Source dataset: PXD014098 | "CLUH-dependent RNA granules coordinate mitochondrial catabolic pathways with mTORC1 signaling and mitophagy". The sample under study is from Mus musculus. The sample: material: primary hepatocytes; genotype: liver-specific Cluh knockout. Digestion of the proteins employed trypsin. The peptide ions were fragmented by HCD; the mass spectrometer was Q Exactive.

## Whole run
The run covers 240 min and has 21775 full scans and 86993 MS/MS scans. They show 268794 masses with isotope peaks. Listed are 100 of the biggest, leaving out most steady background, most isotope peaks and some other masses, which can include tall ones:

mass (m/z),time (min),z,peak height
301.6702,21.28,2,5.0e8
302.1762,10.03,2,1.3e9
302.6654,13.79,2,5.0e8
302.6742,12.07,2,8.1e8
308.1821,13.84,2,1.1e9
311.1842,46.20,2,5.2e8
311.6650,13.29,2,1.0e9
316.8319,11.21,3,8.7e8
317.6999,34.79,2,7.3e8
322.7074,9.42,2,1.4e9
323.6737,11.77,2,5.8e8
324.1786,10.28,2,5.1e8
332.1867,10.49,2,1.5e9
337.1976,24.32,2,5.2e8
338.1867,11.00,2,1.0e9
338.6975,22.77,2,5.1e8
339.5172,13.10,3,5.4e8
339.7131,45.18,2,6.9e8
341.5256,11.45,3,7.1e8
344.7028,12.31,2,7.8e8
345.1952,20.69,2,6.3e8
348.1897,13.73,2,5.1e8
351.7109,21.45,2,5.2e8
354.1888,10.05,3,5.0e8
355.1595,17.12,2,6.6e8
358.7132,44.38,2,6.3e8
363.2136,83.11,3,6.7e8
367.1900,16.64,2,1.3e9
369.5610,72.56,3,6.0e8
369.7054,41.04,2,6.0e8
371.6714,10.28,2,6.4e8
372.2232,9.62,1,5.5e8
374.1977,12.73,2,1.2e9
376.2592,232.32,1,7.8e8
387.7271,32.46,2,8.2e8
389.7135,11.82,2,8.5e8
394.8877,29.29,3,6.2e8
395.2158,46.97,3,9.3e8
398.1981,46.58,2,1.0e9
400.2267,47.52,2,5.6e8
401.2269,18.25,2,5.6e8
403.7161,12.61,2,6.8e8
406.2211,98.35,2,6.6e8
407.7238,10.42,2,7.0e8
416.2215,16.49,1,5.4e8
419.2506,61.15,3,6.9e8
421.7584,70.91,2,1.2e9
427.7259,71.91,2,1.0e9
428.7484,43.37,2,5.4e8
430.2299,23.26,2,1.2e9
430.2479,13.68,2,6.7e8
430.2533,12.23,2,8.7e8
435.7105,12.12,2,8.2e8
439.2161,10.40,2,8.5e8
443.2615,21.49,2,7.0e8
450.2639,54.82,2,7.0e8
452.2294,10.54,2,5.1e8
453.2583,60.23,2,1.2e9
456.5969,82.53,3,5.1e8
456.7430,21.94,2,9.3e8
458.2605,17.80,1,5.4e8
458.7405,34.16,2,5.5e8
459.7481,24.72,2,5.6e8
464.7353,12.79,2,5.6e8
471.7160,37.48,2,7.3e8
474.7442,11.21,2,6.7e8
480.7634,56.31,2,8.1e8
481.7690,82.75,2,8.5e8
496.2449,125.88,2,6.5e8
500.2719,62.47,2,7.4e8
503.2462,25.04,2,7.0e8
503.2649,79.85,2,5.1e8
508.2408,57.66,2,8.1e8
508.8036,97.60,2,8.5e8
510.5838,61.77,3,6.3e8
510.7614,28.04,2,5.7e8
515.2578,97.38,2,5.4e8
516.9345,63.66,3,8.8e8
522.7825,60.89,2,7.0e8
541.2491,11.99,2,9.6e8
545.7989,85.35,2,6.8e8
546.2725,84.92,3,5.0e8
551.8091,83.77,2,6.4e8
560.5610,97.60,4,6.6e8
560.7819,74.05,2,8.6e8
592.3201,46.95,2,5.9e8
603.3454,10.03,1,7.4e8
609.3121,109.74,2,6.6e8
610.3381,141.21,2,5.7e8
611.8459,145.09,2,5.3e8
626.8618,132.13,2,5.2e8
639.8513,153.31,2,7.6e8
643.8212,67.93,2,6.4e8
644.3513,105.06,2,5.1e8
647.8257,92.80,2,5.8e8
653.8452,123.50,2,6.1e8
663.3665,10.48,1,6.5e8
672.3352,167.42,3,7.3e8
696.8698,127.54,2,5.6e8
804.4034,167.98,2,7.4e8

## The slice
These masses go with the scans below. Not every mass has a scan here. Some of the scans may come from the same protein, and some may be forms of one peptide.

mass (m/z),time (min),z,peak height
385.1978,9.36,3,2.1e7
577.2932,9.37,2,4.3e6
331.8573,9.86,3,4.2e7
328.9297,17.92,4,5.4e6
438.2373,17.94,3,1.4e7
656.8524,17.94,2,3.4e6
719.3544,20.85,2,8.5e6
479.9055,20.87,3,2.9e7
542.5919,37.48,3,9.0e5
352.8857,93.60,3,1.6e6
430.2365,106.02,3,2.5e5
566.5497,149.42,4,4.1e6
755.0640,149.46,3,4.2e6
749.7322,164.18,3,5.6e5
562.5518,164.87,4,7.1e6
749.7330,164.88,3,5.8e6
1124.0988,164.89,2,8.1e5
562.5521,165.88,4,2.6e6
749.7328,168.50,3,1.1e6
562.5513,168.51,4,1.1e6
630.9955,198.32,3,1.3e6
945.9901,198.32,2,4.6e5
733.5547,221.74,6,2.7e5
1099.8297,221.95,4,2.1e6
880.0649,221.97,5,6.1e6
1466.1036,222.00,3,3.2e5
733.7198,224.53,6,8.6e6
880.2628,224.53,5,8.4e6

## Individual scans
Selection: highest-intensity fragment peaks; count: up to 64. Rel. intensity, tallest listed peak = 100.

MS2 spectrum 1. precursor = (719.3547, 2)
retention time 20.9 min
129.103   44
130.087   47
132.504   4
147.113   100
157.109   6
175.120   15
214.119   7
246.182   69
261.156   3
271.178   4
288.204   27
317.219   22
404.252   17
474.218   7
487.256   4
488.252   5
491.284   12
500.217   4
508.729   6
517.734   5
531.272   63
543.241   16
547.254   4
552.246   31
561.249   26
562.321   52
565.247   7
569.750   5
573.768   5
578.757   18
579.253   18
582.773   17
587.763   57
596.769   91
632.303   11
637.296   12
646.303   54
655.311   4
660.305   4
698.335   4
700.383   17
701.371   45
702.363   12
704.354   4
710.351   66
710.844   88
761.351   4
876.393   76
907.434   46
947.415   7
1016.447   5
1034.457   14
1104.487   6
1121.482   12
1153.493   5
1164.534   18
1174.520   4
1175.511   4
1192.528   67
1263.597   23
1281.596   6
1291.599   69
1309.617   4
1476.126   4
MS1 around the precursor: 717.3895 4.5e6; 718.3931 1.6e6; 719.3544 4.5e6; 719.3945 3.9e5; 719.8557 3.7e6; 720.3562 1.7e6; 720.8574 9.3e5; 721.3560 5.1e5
Call: RKMDETDASSAVK
How sure: confident, 99%
Alternatives: none in contention
Source protein: TAR DNA-binding protein 43 (Tardbp, Q921F2)
Interpreted peaks:
ion	m/z
y1-H2O	129.103
y1-NH3	130.087
y1	147.113
y2	246.182
y3	317.219
y4	404.252
b8++	474.218
y5	491.284
b9-H2O++	508.729
b9++	517.734
b4	531.272
b10-H2O++	552.246
b10++	561.249
y6	562.321
b11-H2O++	587.763
b11++	596.769
y12-H2O++	632.303
b12-H2O++	637.296
b12++	646.303
b5	660.305
p-H2O++	710.351
p-NH3++	710.844
b6	761.351
b7	876.393
y9	907.434
b8	947.415
b9-H2O	1016.447
b9	1034.457
b10	1121.482
y11	1153.493
a11	1164.534
b11-H2O	1174.520
b11-NH3	1175.511
b11	1192.528
y12-H2O	1263.597
y12	1281.596
b12	1291.599

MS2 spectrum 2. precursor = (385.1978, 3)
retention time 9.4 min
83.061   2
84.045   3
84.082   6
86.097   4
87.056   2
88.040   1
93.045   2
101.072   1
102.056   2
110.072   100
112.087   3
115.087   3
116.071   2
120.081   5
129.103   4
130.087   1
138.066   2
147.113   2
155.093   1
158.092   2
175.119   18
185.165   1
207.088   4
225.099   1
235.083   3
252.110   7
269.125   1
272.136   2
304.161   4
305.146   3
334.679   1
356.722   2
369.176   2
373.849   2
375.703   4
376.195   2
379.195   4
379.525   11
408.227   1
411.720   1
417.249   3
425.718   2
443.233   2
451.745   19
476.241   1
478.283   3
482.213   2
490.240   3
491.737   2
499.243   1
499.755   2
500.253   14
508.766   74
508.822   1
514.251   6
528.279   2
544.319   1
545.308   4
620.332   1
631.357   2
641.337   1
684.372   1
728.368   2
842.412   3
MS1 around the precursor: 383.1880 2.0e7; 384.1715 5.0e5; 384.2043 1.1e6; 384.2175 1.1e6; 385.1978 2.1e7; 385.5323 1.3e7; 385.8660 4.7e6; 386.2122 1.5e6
Call: HNSNRQLER
How sure: confident, 99%
Alternatives: none in contention
Source protein: TAR DNA-binding protein 43 (Tardbp, Q921F2)
Interpreted peaks:
ion	m/z
Imm-E-H2O	84.045
Imm-L/I	86.097
Imm-N	87.056
Imm-Q	101.072
Imm-E	102.056
Imm-H	110.072
Imm-R-NH3	112.087
y1-NH3	158.092
y1	175.119
b2-NH3	235.083
b2	252.110
y2	304.161
b5++	305.146
b6++	369.176
p-H2O+++	379.195
p-NH3+++	379.525
y6++	408.227
y3	417.249
b7++	425.718
y7-NH3++	443.233
y7++	451.745
b8++	490.240
y8-NH3++	500.253
y8++	508.766
y4-NH3	528.279
y4	545.308

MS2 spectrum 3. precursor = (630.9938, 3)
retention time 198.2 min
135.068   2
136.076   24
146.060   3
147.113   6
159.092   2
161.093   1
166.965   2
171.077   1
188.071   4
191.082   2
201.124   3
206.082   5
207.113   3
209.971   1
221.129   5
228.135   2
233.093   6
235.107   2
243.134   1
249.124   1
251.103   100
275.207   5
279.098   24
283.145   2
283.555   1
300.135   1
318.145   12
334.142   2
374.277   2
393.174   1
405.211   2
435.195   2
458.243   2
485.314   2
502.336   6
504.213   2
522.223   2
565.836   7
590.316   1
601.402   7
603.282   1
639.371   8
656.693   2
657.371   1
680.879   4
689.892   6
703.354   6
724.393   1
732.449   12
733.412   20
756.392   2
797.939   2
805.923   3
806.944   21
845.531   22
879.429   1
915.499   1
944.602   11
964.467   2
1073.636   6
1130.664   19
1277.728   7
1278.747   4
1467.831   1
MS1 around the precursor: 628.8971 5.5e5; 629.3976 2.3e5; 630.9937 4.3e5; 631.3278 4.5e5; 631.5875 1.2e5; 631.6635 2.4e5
Call: DYFSTFGEVLMVQVKK
How sure: confident, 99%
Alternatives: none in contention
Source protein: TAR DNA-binding protein 43 (Tardbp, Q921F2)
Interpreted peaks:
ion	m/z
Imm-Y	136.076
y1	147.113
int FS-CO	207.113
int TF-CO	221.129
int VQ	228.135
int FS	235.107
int TF	249.124
a2	251.103
y2	275.207
b2	279.098
int FGE	334.142
y3	374.277
int MVQV	458.243
y4-NH3	485.314
y4	502.336
y10++	565.836
y5	601.402
y11++	639.371
y12-H2O++	680.879
y12++	689.892
y13-H2O++	724.393
y6	732.449
y13++	733.412
y14-H2O++	797.939
y14++	806.944
y7	845.531
y8	944.602
y9	1073.636
y10	1130.664
y11	1277.728

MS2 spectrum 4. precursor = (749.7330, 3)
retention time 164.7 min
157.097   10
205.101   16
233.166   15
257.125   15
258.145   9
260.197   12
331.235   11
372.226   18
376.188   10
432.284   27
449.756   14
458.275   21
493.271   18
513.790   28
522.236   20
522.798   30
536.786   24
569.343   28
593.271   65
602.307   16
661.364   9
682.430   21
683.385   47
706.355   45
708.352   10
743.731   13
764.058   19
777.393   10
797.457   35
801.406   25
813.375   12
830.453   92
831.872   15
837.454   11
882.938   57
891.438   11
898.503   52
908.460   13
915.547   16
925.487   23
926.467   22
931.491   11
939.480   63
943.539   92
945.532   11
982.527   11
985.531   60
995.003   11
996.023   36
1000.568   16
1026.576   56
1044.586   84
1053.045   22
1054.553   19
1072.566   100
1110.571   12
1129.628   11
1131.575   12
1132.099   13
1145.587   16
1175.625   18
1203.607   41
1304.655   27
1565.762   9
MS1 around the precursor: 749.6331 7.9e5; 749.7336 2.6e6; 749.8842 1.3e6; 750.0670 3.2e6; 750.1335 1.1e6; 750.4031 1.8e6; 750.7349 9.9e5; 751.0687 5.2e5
Call: GAAVRLDFLTMSSTDLHTALK
How sure: confident, 99%
Alternatives: none in contention
Source protein: UDP-glucuronosyltransferase (Ugt2b34, Q8K154)
Interpreted peaks:
ion	m/z
y2	260.197
y3	331.235
int LDF	376.188
y4	432.284
y8++	449.756
y9++	493.271
b10-H2O++	513.790
b10++	522.798
y10++	536.786
y5	569.343
y11++	602.307
y6	682.430
b7	683.385
p-H2O+++	743.731
y7	797.457
b8	830.453
y8	898.503
b17++	908.460
a9	915.547
b9	943.539
y9	985.531
b10-H2O	1026.576
b10	1044.586
y10-H2O	1054.553
y10	1072.566
b11	1175.625
y11	1203.607
y12	1304.655
b15	1565.762

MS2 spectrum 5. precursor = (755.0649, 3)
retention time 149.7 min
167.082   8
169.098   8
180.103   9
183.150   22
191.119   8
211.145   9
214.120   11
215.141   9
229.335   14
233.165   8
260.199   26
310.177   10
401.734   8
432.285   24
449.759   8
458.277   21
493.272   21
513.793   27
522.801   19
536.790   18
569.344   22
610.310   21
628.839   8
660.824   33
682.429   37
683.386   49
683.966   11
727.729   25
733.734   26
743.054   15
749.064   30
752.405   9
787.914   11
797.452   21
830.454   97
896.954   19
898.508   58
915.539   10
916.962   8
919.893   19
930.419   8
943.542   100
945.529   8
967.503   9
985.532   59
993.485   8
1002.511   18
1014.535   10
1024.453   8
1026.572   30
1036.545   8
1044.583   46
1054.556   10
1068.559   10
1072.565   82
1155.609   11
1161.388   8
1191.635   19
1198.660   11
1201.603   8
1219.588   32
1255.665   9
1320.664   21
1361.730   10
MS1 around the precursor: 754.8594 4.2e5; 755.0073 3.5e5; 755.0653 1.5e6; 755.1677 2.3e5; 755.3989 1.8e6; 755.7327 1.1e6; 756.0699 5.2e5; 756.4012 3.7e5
Relative to scan 4, this peptide measures about 16.00 Da heavier. Recurring here: scan 4's y6, y7, y8, y8++, y9, y9++, y10 and y10++. Moved by the same mass, divided by the ion's charge: scan 4's b11 to 1191.635, y11 to 1219.588, y11++ to 610.310, y12 to 1320.664.
Call: GAAVRLDFLTM(ox)SSTDLHTALK
How sure: confident, 99%
Alternatives: none in contention
Source protein: UDP-glucuronosyltransferase (Ugt2b34, Q8K154)
Interpreted peaks:
ion	m/z
int LT	215.141
y2	260.199
y4	432.285
y8++	449.759
y9++	493.272
b10-H2O++	513.793
b10++	522.801
y10++	536.790
y5	569.344
y11++	610.310
y12++	660.824
y6	682.429
b7	683.386
p-CH4SO+++	733.734
p-H2O+++	749.064
y7	797.452
b8	830.454
y8	898.508
b9	943.542
y9-H2O	967.503
y9	985.532
b19-H2O++	993.485
b19++	1002.511
b10-H2O	1026.572
b10	1044.583
y10-H2O	1054.556
y10	1072.565
y11-CH4SO	1155.609
b11	1191.635
y11-H2O	1201.603
y11	1219.588
y12	1320.664

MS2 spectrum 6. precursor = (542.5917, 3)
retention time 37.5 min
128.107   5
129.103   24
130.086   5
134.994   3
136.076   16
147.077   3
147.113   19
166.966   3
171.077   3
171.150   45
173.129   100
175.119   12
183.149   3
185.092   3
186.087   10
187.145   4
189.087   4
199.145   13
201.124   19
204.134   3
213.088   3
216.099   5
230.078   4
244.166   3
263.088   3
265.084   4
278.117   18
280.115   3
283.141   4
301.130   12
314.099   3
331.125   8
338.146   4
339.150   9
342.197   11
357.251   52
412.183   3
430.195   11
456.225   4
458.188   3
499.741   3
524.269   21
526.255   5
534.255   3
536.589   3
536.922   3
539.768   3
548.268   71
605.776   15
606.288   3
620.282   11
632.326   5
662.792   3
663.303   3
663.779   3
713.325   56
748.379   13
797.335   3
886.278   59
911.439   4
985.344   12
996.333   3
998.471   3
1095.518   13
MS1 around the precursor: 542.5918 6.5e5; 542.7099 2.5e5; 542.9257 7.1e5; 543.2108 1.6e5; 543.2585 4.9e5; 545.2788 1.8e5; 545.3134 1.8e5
Call: TVTNDPSYKENAMR
How sure: confident, 99%
Alternatives: none in contention
Source protein: UDP-glucuronosyltransferase (Ugt2b34, Q8K154)
Interpreted peaks:
ion	m/z
Imm-Y	136.076
a2	173.129
y1	175.119
int PS	185.092
int NA	186.087
b2	201.124
int DP	213.088
int TN	216.099
int ND	230.078
int TND	331.125
int VTND	430.195
y7++	456.225
y8++	499.741
p-H2O+++	536.589
p-NH3+++	536.922
y9++	548.268
y10++	605.776
y5	620.282
y12++	713.325
y6	748.379
y7	911.439
y8	998.471
y9	1095.518

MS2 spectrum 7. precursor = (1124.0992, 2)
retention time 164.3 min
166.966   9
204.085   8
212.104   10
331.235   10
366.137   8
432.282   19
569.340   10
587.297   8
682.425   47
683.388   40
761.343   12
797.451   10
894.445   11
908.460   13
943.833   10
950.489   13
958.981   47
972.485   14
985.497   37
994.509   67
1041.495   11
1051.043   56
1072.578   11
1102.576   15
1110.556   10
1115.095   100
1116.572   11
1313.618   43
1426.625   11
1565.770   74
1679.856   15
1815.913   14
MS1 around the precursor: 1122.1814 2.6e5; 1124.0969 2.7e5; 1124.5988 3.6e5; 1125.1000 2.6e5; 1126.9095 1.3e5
Same neutral mass as scan 4, in a different charge state and at about the same time. The peaks in common include that scan's b15, b17++, y3, y4, y5, y6, y7 and y10.
Call: GAAVRLDFLTMSSTDLHTALK
How sure: confident, 99%
Alternatives: none in contention
Source protein: UDP-glucuronosyltransferase (Ugt2b34, Q8K154)
Interpreted peaks:
ion	m/z
y3	331.235
y4	432.282
y5	569.340
y6	682.425
b7	683.388
y7	797.451
b17++	908.460
b18++	958.981
b19-H2O++	985.497
b19++	994.509
b20++	1051.043
y10	1072.578
p-H2O++	1115.095
b15	1565.770
y15	1679.856
b17	1815.913

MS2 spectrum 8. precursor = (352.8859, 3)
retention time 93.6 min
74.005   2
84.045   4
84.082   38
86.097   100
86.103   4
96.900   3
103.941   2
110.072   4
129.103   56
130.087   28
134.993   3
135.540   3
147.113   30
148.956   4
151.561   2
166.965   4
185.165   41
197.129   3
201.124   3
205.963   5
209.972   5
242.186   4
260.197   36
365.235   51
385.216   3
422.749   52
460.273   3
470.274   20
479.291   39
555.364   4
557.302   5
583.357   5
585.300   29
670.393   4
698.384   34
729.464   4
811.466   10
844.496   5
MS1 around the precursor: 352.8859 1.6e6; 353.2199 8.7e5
Call: VIDLRAELK
How sure: confident, 99%
Alternatives: none in contention
Source protein: Scaffold attachment factor B2 (Safb2, Q80YR5) (or a close relative)
Interpreted peaks:
ion	m/z
Imm-E-H2O	84.045
Imm-K-NH3	84.082
Imm-L/I	86.097
y1-H2O	129.103
y1-NH3	130.087
y1	147.113
a2	185.165
y2-H2O	242.186
y2	260.197
y6++	365.235
y7++	422.749
y4	460.273
int LRAE	470.274
y8++	479.291
y6	729.464
y7	844.496

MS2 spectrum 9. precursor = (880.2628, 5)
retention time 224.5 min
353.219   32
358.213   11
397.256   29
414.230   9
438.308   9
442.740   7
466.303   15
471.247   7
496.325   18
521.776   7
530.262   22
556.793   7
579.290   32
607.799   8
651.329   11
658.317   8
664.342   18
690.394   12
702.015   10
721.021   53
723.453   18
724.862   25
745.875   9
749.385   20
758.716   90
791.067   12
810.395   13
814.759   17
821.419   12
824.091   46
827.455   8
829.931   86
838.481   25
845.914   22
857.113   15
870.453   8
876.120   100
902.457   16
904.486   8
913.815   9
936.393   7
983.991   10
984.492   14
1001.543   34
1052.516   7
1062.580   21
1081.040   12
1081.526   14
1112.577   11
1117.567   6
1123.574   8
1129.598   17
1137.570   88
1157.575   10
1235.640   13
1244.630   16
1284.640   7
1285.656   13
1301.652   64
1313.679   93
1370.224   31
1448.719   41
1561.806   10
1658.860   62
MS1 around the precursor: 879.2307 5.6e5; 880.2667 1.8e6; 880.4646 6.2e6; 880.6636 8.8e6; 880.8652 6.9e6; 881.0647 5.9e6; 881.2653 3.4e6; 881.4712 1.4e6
Call: TRAFITHGGTN(deam)GIYEAIYHGIPVVGIPLFGDQYDNIVHLK
How sure: confident, 98%
Alternatives: none in contention
Source protein: UDP-glucuronosyltransferase (Ugt2b34, Q8K154)
Interpreted peaks:
ion	m/z
int PVVG	353.219
int PLF	358.213
y3	397.256
b7++	414.230
b8++	442.740
int PVVGI	466.303
b9++	471.247
y4	496.325
b10++	521.776
int PLFGD	530.262
y9-NH3++	556.793
b11++	579.290
b12++	607.799
y11++	651.329
int PLFGDQ	658.317
b13++	664.342
b6	690.394
b19+++	702.015
b20+++	721.021
y6	723.453
y12++	724.862
b14++	745.875
b21+++	758.716
b22+++	791.067
b15++	810.395
y14-NH3++	821.419
b23+++	824.091
b7	827.455
y14++	829.931
y7	838.481
b16++	845.914
b24+++	857.113
b25+++	876.120
b17++	902.457
b26+++	913.815
b18++	983.991
b18++ iso1	984.492
y8	1001.543
b19++	1052.516
y19++	1062.580
y9-NH3	1112.577
y9	1129.598
b21++	1137.570
b11	1157.575
b23++	1235.640
y10	1244.630
y11	1301.652
b25++	1313.679
b26++	1370.224
y12	1448.719
y13	1561.806
y14	1658.860

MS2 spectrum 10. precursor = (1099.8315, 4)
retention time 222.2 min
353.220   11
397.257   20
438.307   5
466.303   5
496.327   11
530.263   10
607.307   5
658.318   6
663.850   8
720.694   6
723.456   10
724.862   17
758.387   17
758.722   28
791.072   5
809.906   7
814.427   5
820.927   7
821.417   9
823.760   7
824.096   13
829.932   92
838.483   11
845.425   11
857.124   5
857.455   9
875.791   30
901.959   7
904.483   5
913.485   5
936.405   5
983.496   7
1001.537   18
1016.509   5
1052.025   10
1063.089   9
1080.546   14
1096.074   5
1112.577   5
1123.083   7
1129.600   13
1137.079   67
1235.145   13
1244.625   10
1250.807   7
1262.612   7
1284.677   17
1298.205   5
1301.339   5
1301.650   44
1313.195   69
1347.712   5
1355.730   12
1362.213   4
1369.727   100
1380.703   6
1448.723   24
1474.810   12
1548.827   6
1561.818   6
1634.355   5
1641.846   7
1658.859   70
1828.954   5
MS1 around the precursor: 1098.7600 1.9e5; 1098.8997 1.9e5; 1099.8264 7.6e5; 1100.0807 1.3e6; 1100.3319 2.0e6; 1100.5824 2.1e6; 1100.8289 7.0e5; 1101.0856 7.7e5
Against scan 9, the neutral mass is about 0.98 Da lighter. Shared peaks include that scan's y9, y10, y11, y12, y12++, y13, y14 and y14++. Shifted by that mass, divided by the ion's charge: scan 9's b12++ to 607.307, b13++ to 663.850, b15++ to 809.906, b16++ to 845.425, b17++ to 901.959.
Call: TRAFITHGGTNGIYEAIYHGIPVVGIPLFGDQYDNIVHLK
How sure: confident, 99%
Alternatives: none in contention
Source protein: UDP-glucuronosyltransferase (Ugt2b34, Q8K154)
Interpreted peaks:
ion	m/z
int PVVG	353.220
y3	397.257
int PVVGI	466.303
y4	496.327
int PLFGD	530.263
b12++	607.307
int PLFGDQ	658.318
b13++	663.850
b20+++	720.694
y6	723.456
y12++	724.862
b21+++	758.387
b21+++ iso1	758.722
b15++	809.906
y14-H2O++	820.927
y14-NH3++	821.417
b23+++	823.760
b23+++ iso1	824.096
y14++	829.932
y7	838.483
b16++	845.425
b25+++	875.791
b17++	901.959
b26+++	913.485
b18++	983.496
y8	1001.537
b19++	1052.025
b20++	1080.546
y9-NH3	1112.577
y9	1129.600
b21++	1137.079
b23++	1235.145
y10	1244.625
b24++	1284.677
y11	1301.650
b25++	1313.195
b26++	1369.727
y12	1448.723
b28++	1474.810
y13	1561.818
b31++	1634.355
y14-NH3	1641.846
y14	1658.859
y16	1828.954

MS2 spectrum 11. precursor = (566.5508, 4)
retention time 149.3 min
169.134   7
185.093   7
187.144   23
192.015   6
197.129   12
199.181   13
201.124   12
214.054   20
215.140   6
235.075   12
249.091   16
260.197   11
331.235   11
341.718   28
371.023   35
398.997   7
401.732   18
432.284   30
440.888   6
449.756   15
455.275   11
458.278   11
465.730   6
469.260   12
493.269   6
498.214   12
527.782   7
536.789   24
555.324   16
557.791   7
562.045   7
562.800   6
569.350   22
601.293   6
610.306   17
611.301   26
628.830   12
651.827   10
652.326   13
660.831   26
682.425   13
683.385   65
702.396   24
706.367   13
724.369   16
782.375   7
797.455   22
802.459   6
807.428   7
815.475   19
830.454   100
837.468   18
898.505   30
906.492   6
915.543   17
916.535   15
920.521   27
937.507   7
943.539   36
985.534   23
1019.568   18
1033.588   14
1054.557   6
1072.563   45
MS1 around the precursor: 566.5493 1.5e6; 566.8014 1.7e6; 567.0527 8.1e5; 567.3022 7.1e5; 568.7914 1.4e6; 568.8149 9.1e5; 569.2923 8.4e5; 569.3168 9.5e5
Same neutral mass as scan 5, at another charge and at about the same time. The peaks in common include that scan's y8, y8++, y9, y9++, y10, y10++, y11++ and y12++.
Call: GAAVRLDFLTM(ox)SSTDLHTALK
How sure: confident, 99%
Alternatives: none in contention
Source protein: UDP-glucuronosyltransferase (Ugt2b34, Q8K154)
Interpreted peaks:
ion	m/z
int LT-CO	187.144
int LT-H2O	197.129
int LT	215.140
int M(ox)S	235.075
int TM(ox)	249.091
y2	260.197
y3	331.235
y6++	341.718
y4	432.284
y12+++	440.888
y8++	449.756
b5	455.275
y9++	493.269
y10-H2O++	527.782
y10++	536.789
p-H2O++++	562.045
y5	569.350
y11-H2O++	601.293
y11++	610.306
b17+++	611.301
y12-CH4SO++	628.830
y12-H2O++	651.827
y12-NH3++	652.326
y12++	660.831
y6	682.425
b7	683.385
b20+++	706.367
b15-H2O++	782.375
y7	797.455
a8	802.459
b8	830.454
y8	898.505
a9	915.543
b9	943.539
y9	985.534
y10-H2O	1054.557
y10	1072.563

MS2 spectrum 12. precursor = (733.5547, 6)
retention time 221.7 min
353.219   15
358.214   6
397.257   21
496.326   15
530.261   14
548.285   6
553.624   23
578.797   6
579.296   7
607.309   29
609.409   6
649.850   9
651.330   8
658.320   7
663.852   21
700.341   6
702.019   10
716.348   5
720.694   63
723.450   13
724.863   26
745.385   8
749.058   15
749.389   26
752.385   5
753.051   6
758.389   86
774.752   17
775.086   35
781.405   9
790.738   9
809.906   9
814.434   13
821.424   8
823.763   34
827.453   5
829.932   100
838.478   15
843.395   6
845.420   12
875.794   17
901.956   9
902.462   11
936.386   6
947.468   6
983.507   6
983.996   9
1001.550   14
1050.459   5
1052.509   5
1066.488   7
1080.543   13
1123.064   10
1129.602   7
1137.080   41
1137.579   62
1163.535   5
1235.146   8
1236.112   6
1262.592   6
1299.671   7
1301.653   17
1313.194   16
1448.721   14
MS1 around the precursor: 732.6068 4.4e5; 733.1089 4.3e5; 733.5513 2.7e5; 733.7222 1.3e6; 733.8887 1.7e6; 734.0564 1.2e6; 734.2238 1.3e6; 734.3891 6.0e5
The same neutral mass as scan 10, in a different charge state and at about the same time. Shared peaks include that scan's y6, y7, y8, y9, y11, y12, y12++ and y14++.
Call: TRAFITHGGTNGIYEAIYHGIPVVGIPLFGDQYDNIVHLK
How sure: confident, 99%
Alternatives: none in contention
Source protein: UDP-glucuronosyltransferase (Ugt2b34, Q8K154)
Interpreted peaks:
ion	m/z
int PVVG	353.219
int PLF	358.214
y3	397.257
y4	496.326
int PLFGD	530.261
y14+++	553.624
b11++	578.797
b11++ iso1	579.296
b12++	607.309
y5	609.409
y11++	651.330
int PLFGDQ	658.320
b13++	663.852
y12-NH3++	716.348
b20+++	720.694
y6	723.450
y12++	724.863
b14++	745.385
b21+++	758.389
y13++	781.405
b22+++	790.738
b15++	809.906
y14-NH3++	821.424
b23+++	823.763
b7	827.453
y14++	829.932
y7	838.478
b16++	845.420
b25+++	875.794
b17++	901.956
b17++ iso1	902.462
b18++	983.507
y8	1001.550
b20++	1080.543
y9	1129.602
b21++	1137.080
b21++ iso1	1137.579
b23++	1235.146
y11	1301.653
b25++	1313.194
y12	1448.721

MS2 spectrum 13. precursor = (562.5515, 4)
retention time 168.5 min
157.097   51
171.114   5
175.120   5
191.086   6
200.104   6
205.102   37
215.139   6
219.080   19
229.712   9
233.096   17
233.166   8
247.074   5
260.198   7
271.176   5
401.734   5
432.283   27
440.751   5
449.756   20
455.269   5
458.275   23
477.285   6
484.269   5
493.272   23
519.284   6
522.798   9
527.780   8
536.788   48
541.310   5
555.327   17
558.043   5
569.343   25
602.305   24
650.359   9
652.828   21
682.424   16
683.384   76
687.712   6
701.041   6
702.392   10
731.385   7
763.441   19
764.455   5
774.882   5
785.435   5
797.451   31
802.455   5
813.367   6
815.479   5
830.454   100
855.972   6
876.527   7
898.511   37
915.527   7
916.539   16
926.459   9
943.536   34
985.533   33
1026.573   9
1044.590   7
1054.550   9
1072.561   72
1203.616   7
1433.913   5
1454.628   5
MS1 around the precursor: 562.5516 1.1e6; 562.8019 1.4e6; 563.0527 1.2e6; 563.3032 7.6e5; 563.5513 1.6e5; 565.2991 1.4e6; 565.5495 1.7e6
The same neutral mass as scan 4, at another charge, but 4 min later. Shared peaks include scan 4's y8, y8++, y9, y9++, y10, y10++, y11 and y11++.
Call: GAAVRLDFLTMSSTDLHTALK
How sure: confident, 99%
Alternatives: none in contention
Source protein: UDP-glucuronosyltransferase (Ugt2b34, Q8K154)
Interpreted peaks:
ion	m/z
int AV	171.114
int MS-CO	191.086
b3	200.104
int TM-CO	205.102
int LT	215.139
int MS	219.080
int TM	233.096
y2	260.198
y4	432.283
y8-H2O++	440.751
y8++	449.756
b5	455.269
y9-H2O++	484.269
y9++	493.272
b10++	522.798
y10-H2O++	527.780
y10++	536.788
p-H2O++++	558.043
y5	569.343
y11++	602.305
y12++	652.828
y6	682.424
b7	683.384
b20+++	701.041
b15-NH3++	774.882
y7	797.451
b8	830.454
y8	898.511
b9	943.536
y9	985.533
b10-H2O	1026.573
b10	1044.590
y10-H2O	1054.550
y10	1072.561
y11	1203.616

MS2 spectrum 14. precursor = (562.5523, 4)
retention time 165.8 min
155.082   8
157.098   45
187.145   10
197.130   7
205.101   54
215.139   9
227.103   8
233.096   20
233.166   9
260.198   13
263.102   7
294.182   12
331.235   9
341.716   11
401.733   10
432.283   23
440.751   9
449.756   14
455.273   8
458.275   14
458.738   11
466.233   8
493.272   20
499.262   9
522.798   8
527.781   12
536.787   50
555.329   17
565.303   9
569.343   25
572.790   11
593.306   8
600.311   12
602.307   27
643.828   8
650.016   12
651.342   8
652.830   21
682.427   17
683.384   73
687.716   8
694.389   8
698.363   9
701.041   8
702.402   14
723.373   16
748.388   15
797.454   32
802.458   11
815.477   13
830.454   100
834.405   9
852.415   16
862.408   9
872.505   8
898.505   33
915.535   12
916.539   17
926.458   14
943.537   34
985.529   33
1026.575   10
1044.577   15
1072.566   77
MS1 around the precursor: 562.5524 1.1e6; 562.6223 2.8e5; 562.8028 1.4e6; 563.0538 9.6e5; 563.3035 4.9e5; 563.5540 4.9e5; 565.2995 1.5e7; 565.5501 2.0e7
Same neutral mass as scan 4, in a different charge state. Shared peaks include that scan's y7, y8, y8++, y9, y9++, y10, y10++ and y11++.
Call: GAAVRLDFLTMSSTDLHTALK
How sure: confident, 99%
Alternatives: none in contention
Source protein: UDP-glucuronosyltransferase (Ugt2b34, Q8K154)
Interpreted peaks:
ion	m/z
int LT-CO	187.145
int LT-H2O	197.130
int TM-CO	205.101
int LT	215.139
int TM	233.096
y2	260.198
int DF	263.102
y3	331.235
y6++	341.716
y4	432.283
y8-H2O++	440.751
y8++	449.756
b5	455.273
y9++	493.272
b10++	522.798
y10-H2O++	527.781
y10++	536.787
y5	569.343
y11-H2O++	593.306
y11++	602.307
y12-H2O++	643.828
y12++	652.830
y6	682.427
b7	683.384
y7	797.454
a8	802.458
b8	830.454
y8	898.505
b9	943.537
y9	985.529
b10-H2O	1026.575
b10	1044.577
y10	1072.566

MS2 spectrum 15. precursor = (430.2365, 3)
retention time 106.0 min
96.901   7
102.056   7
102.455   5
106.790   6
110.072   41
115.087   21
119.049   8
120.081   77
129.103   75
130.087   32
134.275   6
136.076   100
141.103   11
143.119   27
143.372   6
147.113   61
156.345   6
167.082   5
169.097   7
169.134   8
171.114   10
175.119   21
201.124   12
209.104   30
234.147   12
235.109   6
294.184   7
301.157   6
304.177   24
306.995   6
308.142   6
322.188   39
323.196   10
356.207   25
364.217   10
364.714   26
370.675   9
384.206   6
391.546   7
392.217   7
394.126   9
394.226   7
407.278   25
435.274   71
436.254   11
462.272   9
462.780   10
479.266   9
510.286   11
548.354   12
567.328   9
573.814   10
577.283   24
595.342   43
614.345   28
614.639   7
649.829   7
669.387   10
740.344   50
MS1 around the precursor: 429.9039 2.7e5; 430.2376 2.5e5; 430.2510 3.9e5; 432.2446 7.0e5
Call: no reliable match

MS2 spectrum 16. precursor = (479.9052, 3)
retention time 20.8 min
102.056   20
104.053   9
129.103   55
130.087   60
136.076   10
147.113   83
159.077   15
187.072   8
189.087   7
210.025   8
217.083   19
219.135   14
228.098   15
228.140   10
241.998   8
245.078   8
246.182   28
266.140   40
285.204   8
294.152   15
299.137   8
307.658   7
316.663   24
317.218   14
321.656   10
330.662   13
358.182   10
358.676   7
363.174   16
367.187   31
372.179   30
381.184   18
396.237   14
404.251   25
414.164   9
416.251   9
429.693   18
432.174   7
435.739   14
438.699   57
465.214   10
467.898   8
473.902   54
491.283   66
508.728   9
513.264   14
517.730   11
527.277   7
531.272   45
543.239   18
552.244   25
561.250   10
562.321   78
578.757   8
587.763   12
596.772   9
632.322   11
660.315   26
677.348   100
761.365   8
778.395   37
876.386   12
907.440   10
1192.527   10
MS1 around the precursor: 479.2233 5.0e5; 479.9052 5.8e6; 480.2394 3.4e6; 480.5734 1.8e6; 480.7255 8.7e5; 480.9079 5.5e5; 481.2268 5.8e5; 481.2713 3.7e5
Same neutral mass as scan 1, at another charge and at about the same time. Shared peaks include scan 1's b11++, y1, y2, y3, y4, y5, y6 and y9.
Call: RKMDETDASSAVK
How sure: confident, 99%
Alternatives: none in contention
Source protein: TAR DNA-binding protein 43 (Tardbp, Q921F2)
Interpreted peaks:
ion	m/z
Imm-E	102.056
Imm-M	104.053
y1-H2O	129.103
y1-NH3	130.087
y1	147.113
int AS	159.077
int DA	187.072
int TD-CO	189.087
int TD	217.083
int DE	245.078
y2	246.182
b4++	266.140
b2	285.204
y3	317.218
b5-H2O++	321.656
b5++	330.662
b6-H2O++	372.179
b6++	381.184
y4	404.251
b7-H2O++	429.693
b7++	438.699
b8-H2O++	465.214
p-H2O+++	473.902
y5	491.283
b9-H2O++	508.728
b4-H2O	513.264
b9++	517.730
b4	531.272
b10-H2O++	552.244
b10++	561.250
y6	562.321
b11-H2O++	587.763
b11++	596.772
a5	632.322
b5	660.315
y7	677.348
b6	761.365
y8	778.395
b7	876.386
y9	907.440
b11	1192.527

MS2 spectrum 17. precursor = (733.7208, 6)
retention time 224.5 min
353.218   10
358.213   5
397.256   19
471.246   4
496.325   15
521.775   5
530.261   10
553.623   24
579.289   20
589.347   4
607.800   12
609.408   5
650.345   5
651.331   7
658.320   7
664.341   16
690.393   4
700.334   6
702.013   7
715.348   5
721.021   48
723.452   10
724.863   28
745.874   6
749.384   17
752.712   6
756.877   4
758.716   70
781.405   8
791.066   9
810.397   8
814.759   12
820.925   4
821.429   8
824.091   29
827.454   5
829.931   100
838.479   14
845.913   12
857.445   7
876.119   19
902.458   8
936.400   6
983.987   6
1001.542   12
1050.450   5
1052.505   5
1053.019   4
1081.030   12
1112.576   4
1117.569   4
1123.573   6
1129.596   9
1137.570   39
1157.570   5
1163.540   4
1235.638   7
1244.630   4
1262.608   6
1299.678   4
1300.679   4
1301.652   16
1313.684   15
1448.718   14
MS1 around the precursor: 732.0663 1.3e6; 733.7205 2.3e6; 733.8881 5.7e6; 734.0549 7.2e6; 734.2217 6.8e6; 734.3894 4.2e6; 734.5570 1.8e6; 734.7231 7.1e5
The same neutral mass as scan 9, in a different charge state and at about the same time. Recurring here: scan 9's y8, y9, y10, y11, y11++, y12, y12++ and y14++.
Call: TRAFITHGGTN(deam)GIYEAIYHGIPVVGIPLFGDQYDNIVHLK
How sure: confident, 98%
Alternatives: none in contention
Source protein: UDP-glucuronosyltransferase (Ugt2b34, Q8K154)
Interpreted peaks:
ion	m/z
int PVVG	353.218
int PLF	358.213
y3	397.256
y4	496.325
b10++	521.775
int PLFGD	530.261
y14+++	553.623
b11++	579.289
b5	589.347
b12++	607.800
y5	609.408
y11++	651.331
int PLFGDQ	658.320
b13++	664.341
b6	690.393
b19+++	702.013
b20+++	721.021
y6	723.452
y12++	724.863
b14++	745.874
b21+++	758.716
y13++	781.405
b22+++	791.066
b15++	810.397
y14-H2O++	820.925
b23+++	824.091
b7	827.454
y14++	829.931
y7	838.479
b16++	845.913
b25+++	876.119
b17++	902.458
b18++	983.987
y8	1001.542
b20++	1081.030
y9-NH3	1112.576
y9	1129.596
b21++	1137.570
b11	1157.570
b23++	1235.638
y10	1244.630
y11	1301.652
b25++	1313.684
y12	1448.718

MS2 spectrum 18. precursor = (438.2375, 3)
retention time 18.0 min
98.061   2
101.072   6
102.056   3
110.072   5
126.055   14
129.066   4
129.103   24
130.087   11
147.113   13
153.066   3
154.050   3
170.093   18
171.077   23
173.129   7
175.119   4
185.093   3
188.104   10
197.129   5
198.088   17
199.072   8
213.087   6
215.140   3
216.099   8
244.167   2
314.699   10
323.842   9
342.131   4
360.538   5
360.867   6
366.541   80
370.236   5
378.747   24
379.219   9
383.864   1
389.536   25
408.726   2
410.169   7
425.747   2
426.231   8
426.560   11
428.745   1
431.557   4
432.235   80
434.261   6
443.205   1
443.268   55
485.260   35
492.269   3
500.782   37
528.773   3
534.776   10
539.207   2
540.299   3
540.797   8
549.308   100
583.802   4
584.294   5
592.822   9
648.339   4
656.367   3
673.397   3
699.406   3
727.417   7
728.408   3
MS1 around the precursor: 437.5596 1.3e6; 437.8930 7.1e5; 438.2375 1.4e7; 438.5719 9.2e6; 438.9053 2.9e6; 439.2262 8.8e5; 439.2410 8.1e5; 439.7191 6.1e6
Call: QSPDEPLRSRK
How sure: confident, 99%
Alternatives: none in contention
Source protein: TAR DNA-binding protein 43 (Tardbp, Q921F2)
Interpreted peaks:
ion	m/z
a1	101.072
Imm-E	102.056
y1-H2O	129.103
y1-NH3	130.087
y1	147.113
int SP	185.093
a2	188.104
b2-H2O	198.088
b2-NH3	199.072
int PD	213.087
b2	216.099
int PDE	342.131
y9+++	366.541
y6-NH3++	370.236
y6++	378.747
b4-H2O	410.169
p-H2O+++	432.235
y7-H2O++	434.261
y7++	443.268
y8-NH3++	492.269
y8++	500.782
b5-H2O	539.207
y9-H2O++	540.299
y9-NH3++	540.797
y9++	549.308
b10++	583.802
y10++	592.822

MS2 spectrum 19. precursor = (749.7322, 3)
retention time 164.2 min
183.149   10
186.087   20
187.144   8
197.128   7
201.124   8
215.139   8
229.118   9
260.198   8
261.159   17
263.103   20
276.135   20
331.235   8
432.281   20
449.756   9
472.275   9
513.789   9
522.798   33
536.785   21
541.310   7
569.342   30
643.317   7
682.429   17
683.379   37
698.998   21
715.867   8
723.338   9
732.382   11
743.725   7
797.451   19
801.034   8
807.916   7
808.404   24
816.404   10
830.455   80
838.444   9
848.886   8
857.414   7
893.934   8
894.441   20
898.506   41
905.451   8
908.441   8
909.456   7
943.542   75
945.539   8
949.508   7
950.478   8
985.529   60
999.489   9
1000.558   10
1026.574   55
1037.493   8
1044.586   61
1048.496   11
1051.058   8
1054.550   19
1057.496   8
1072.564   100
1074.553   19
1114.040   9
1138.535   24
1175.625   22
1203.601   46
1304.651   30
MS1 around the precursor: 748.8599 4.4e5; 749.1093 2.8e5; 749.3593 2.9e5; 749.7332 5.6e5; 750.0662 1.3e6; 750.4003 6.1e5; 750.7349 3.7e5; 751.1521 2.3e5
Same neutral mass as scan 13, in a different charge state, but 4 min earlier. Recurring here: that scan's y6, y7, y8, y8++, y9, y10, y10++ and y11.
Call: GAAVRLDFLTMSSTDLHTALK
How sure: confident, 99%
Alternatives: none in contention
Source protein: UDP-glucuronosyltransferase (Ugt2b34, Q8K154)
Interpreted peaks:
ion	m/z
int LT-CO	187.144
int LT-H2O	197.128
int LD-CO	201.124
int LT	215.139
int LD	229.118
y2	260.198
int FL	261.159
int DF	263.103
y3	331.235
y4	432.281
y8++	449.756
b9++	472.275
b10-H2O++	513.789
b10++	522.798
y10++	536.785
y5	569.342
y6	682.429
b7	683.379
p-H2O+++	743.725
y7	797.451
b8	830.455
y8	898.506
b17++	908.441
b9	943.542
b18-NH3++	950.478
y9	985.529
b10-H2O	1026.574
b10	1044.586
b20++	1051.058
y10-H2O	1054.550
y10	1072.564
b11	1175.625
y11	1203.601
y12	1304.651

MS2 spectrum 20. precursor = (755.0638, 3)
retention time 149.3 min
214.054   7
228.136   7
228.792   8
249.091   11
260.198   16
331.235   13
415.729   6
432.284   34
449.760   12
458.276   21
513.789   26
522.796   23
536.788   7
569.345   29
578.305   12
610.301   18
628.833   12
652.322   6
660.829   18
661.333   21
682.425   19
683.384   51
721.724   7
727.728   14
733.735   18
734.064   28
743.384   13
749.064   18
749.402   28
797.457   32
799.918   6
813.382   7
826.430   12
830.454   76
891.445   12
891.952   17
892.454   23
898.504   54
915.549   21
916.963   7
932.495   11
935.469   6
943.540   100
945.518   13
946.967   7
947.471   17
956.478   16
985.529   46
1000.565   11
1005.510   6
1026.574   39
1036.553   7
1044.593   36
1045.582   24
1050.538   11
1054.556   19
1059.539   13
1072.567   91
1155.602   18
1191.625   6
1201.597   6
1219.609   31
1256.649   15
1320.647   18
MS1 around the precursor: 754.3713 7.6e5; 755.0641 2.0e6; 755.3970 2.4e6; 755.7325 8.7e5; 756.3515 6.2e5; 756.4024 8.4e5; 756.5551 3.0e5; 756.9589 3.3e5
The same precursor as scan 5 and at about the same time. Shared peaks include that scan's y8++, y9, y10, y10++, y11, y11++, y12 and y12++.
Call: GAAVRLDFLTM(ox)SSTDLHTALK
How sure: confident, 99%
Alternatives: none in contention
Source protein: UDP-glucuronosyltransferase (Ugt2b34, Q8K154)
Interpreted peaks:
ion	m/z
int TM(ox)	249.091
y2	260.198
y3	331.235
b8++	415.729
y4	432.284
y8++	449.760
b10-H2O++	513.789
b10++	522.796
y10++	536.788
y5	569.345
y11-CH4SO++	578.305
y11++	610.301
y12-CH4SO++	628.833
y12-NH3++	652.322
y12++	660.829
y12++ iso1	661.333
y6	682.425
b7	683.384
p-CH4SO+++	733.735
p-CH4SO+++ iso1	734.064
p-H2O+++	749.064
p-NH3+++	749.402
y7	797.457
b8	830.454
y8	898.504
a9	915.549
b9	943.540
y9	985.529
b10-H2O	1026.574
b10	1044.593
b20-NH3++	1050.538
y10-H2O	1054.556
y19-NH3++	1059.539
y10	1072.567
y11-CH4SO	1155.602
b11	1191.625
y11-H2O	1201.597
y11	1219.609
y12-CH4SO	1256.649
y12	1320.647

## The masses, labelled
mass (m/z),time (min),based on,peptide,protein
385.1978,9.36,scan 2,HNSNRQLER,Tardbp
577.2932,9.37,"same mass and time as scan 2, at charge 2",HNSNRQLER,Tardbp
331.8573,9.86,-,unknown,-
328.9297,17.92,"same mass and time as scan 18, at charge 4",QSPDEPLRSRK,Tardbp
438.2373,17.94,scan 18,QSPDEPLRSRK,Tardbp
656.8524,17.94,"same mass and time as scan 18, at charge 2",QSPDEPLRSRK,Tardbp
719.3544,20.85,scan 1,RKMDETDASSAVK,Tardbp
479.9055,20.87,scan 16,RKMDETDASSAVK,Tardbp
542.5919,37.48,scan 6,TVTNDPSYKENAMR,Ugt2b34
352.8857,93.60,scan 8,VIDLRAELK,Safb2 (or a close relative)
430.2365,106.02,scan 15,unknown,-
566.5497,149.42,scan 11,GAAVRLDFLTM(ox)SSTDLHTALK,Ugt2b34
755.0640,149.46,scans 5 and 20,GAAVRLDFLTM(ox)SSTDLHTALK,Ugt2b34
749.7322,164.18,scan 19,GAAVRLDFLTMSSTDLHTALK,Ugt2b34
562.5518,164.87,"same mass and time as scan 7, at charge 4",GAAVRLDFLTMSSTDLHTALK,Ugt2b34
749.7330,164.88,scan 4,GAAVRLDFLTMSSTDLHTALK,Ugt2b34
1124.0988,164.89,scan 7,GAAVRLDFLTMSSTDLHTALK,Ugt2b34
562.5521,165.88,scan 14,GAAVRLDFLTMSSTDLHTALK,Ugt2b34
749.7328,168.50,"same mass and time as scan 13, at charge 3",GAAVRLDFLTMSSTDLHTALK,Ugt2b34
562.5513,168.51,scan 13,GAAVRLDFLTMSSTDLHTALK,Ugt2b34
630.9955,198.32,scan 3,DYFSTFGEVLMVQVKK,Tardbp
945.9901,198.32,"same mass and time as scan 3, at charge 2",DYFSTFGEVLMVQVKK,Tardbp
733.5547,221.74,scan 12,TRAFITHGGTNGIYEAIYHGIPVVGIPLFGDQYDNIVHLK,Ugt2b34
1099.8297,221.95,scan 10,TRAFITHGGTNGIYEAIYHGIPVVGIPLFGDQYDNIVHLK,Ugt2b34
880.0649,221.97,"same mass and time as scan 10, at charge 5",TRAFITHGGTNGIYEAIYHGIPVVGIPLFGDQYDNIVHLK,Ugt2b34
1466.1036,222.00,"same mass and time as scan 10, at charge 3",TRAFITHGGTNGIYEAIYHGIPVVGIPLFGDQYDNIVHLK,Ugt2b34
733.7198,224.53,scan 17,TRAFITHGGTN(deam)GIYEAIYHGIPVVGIPLFGDQYDNIVHLK,Ugt2b34
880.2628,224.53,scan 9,TRAFITHGGTN(deam)GIYEAIYHGIPVVGIPLFGDQYDNIVHLK,Ugt2b34

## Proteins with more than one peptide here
- Scans 1, 2, 3, 16 and 18: 4 peptides of TAR DNA-binding protein 43 (Tardbp, Q921F2). These scans cover residues 83-95, 122-137, 182-192 and 264-272 of its 414 residues.
- Scans 4, 5, 6, 7, 9, 10, 11, 12, 13, 14, 17, 19 and 20: 3 peptides of UDP-glucuronosyltransferase (Ugt2b34, Q8K154). These scans cover residues 371-410 and 413-447 of its 532 residues.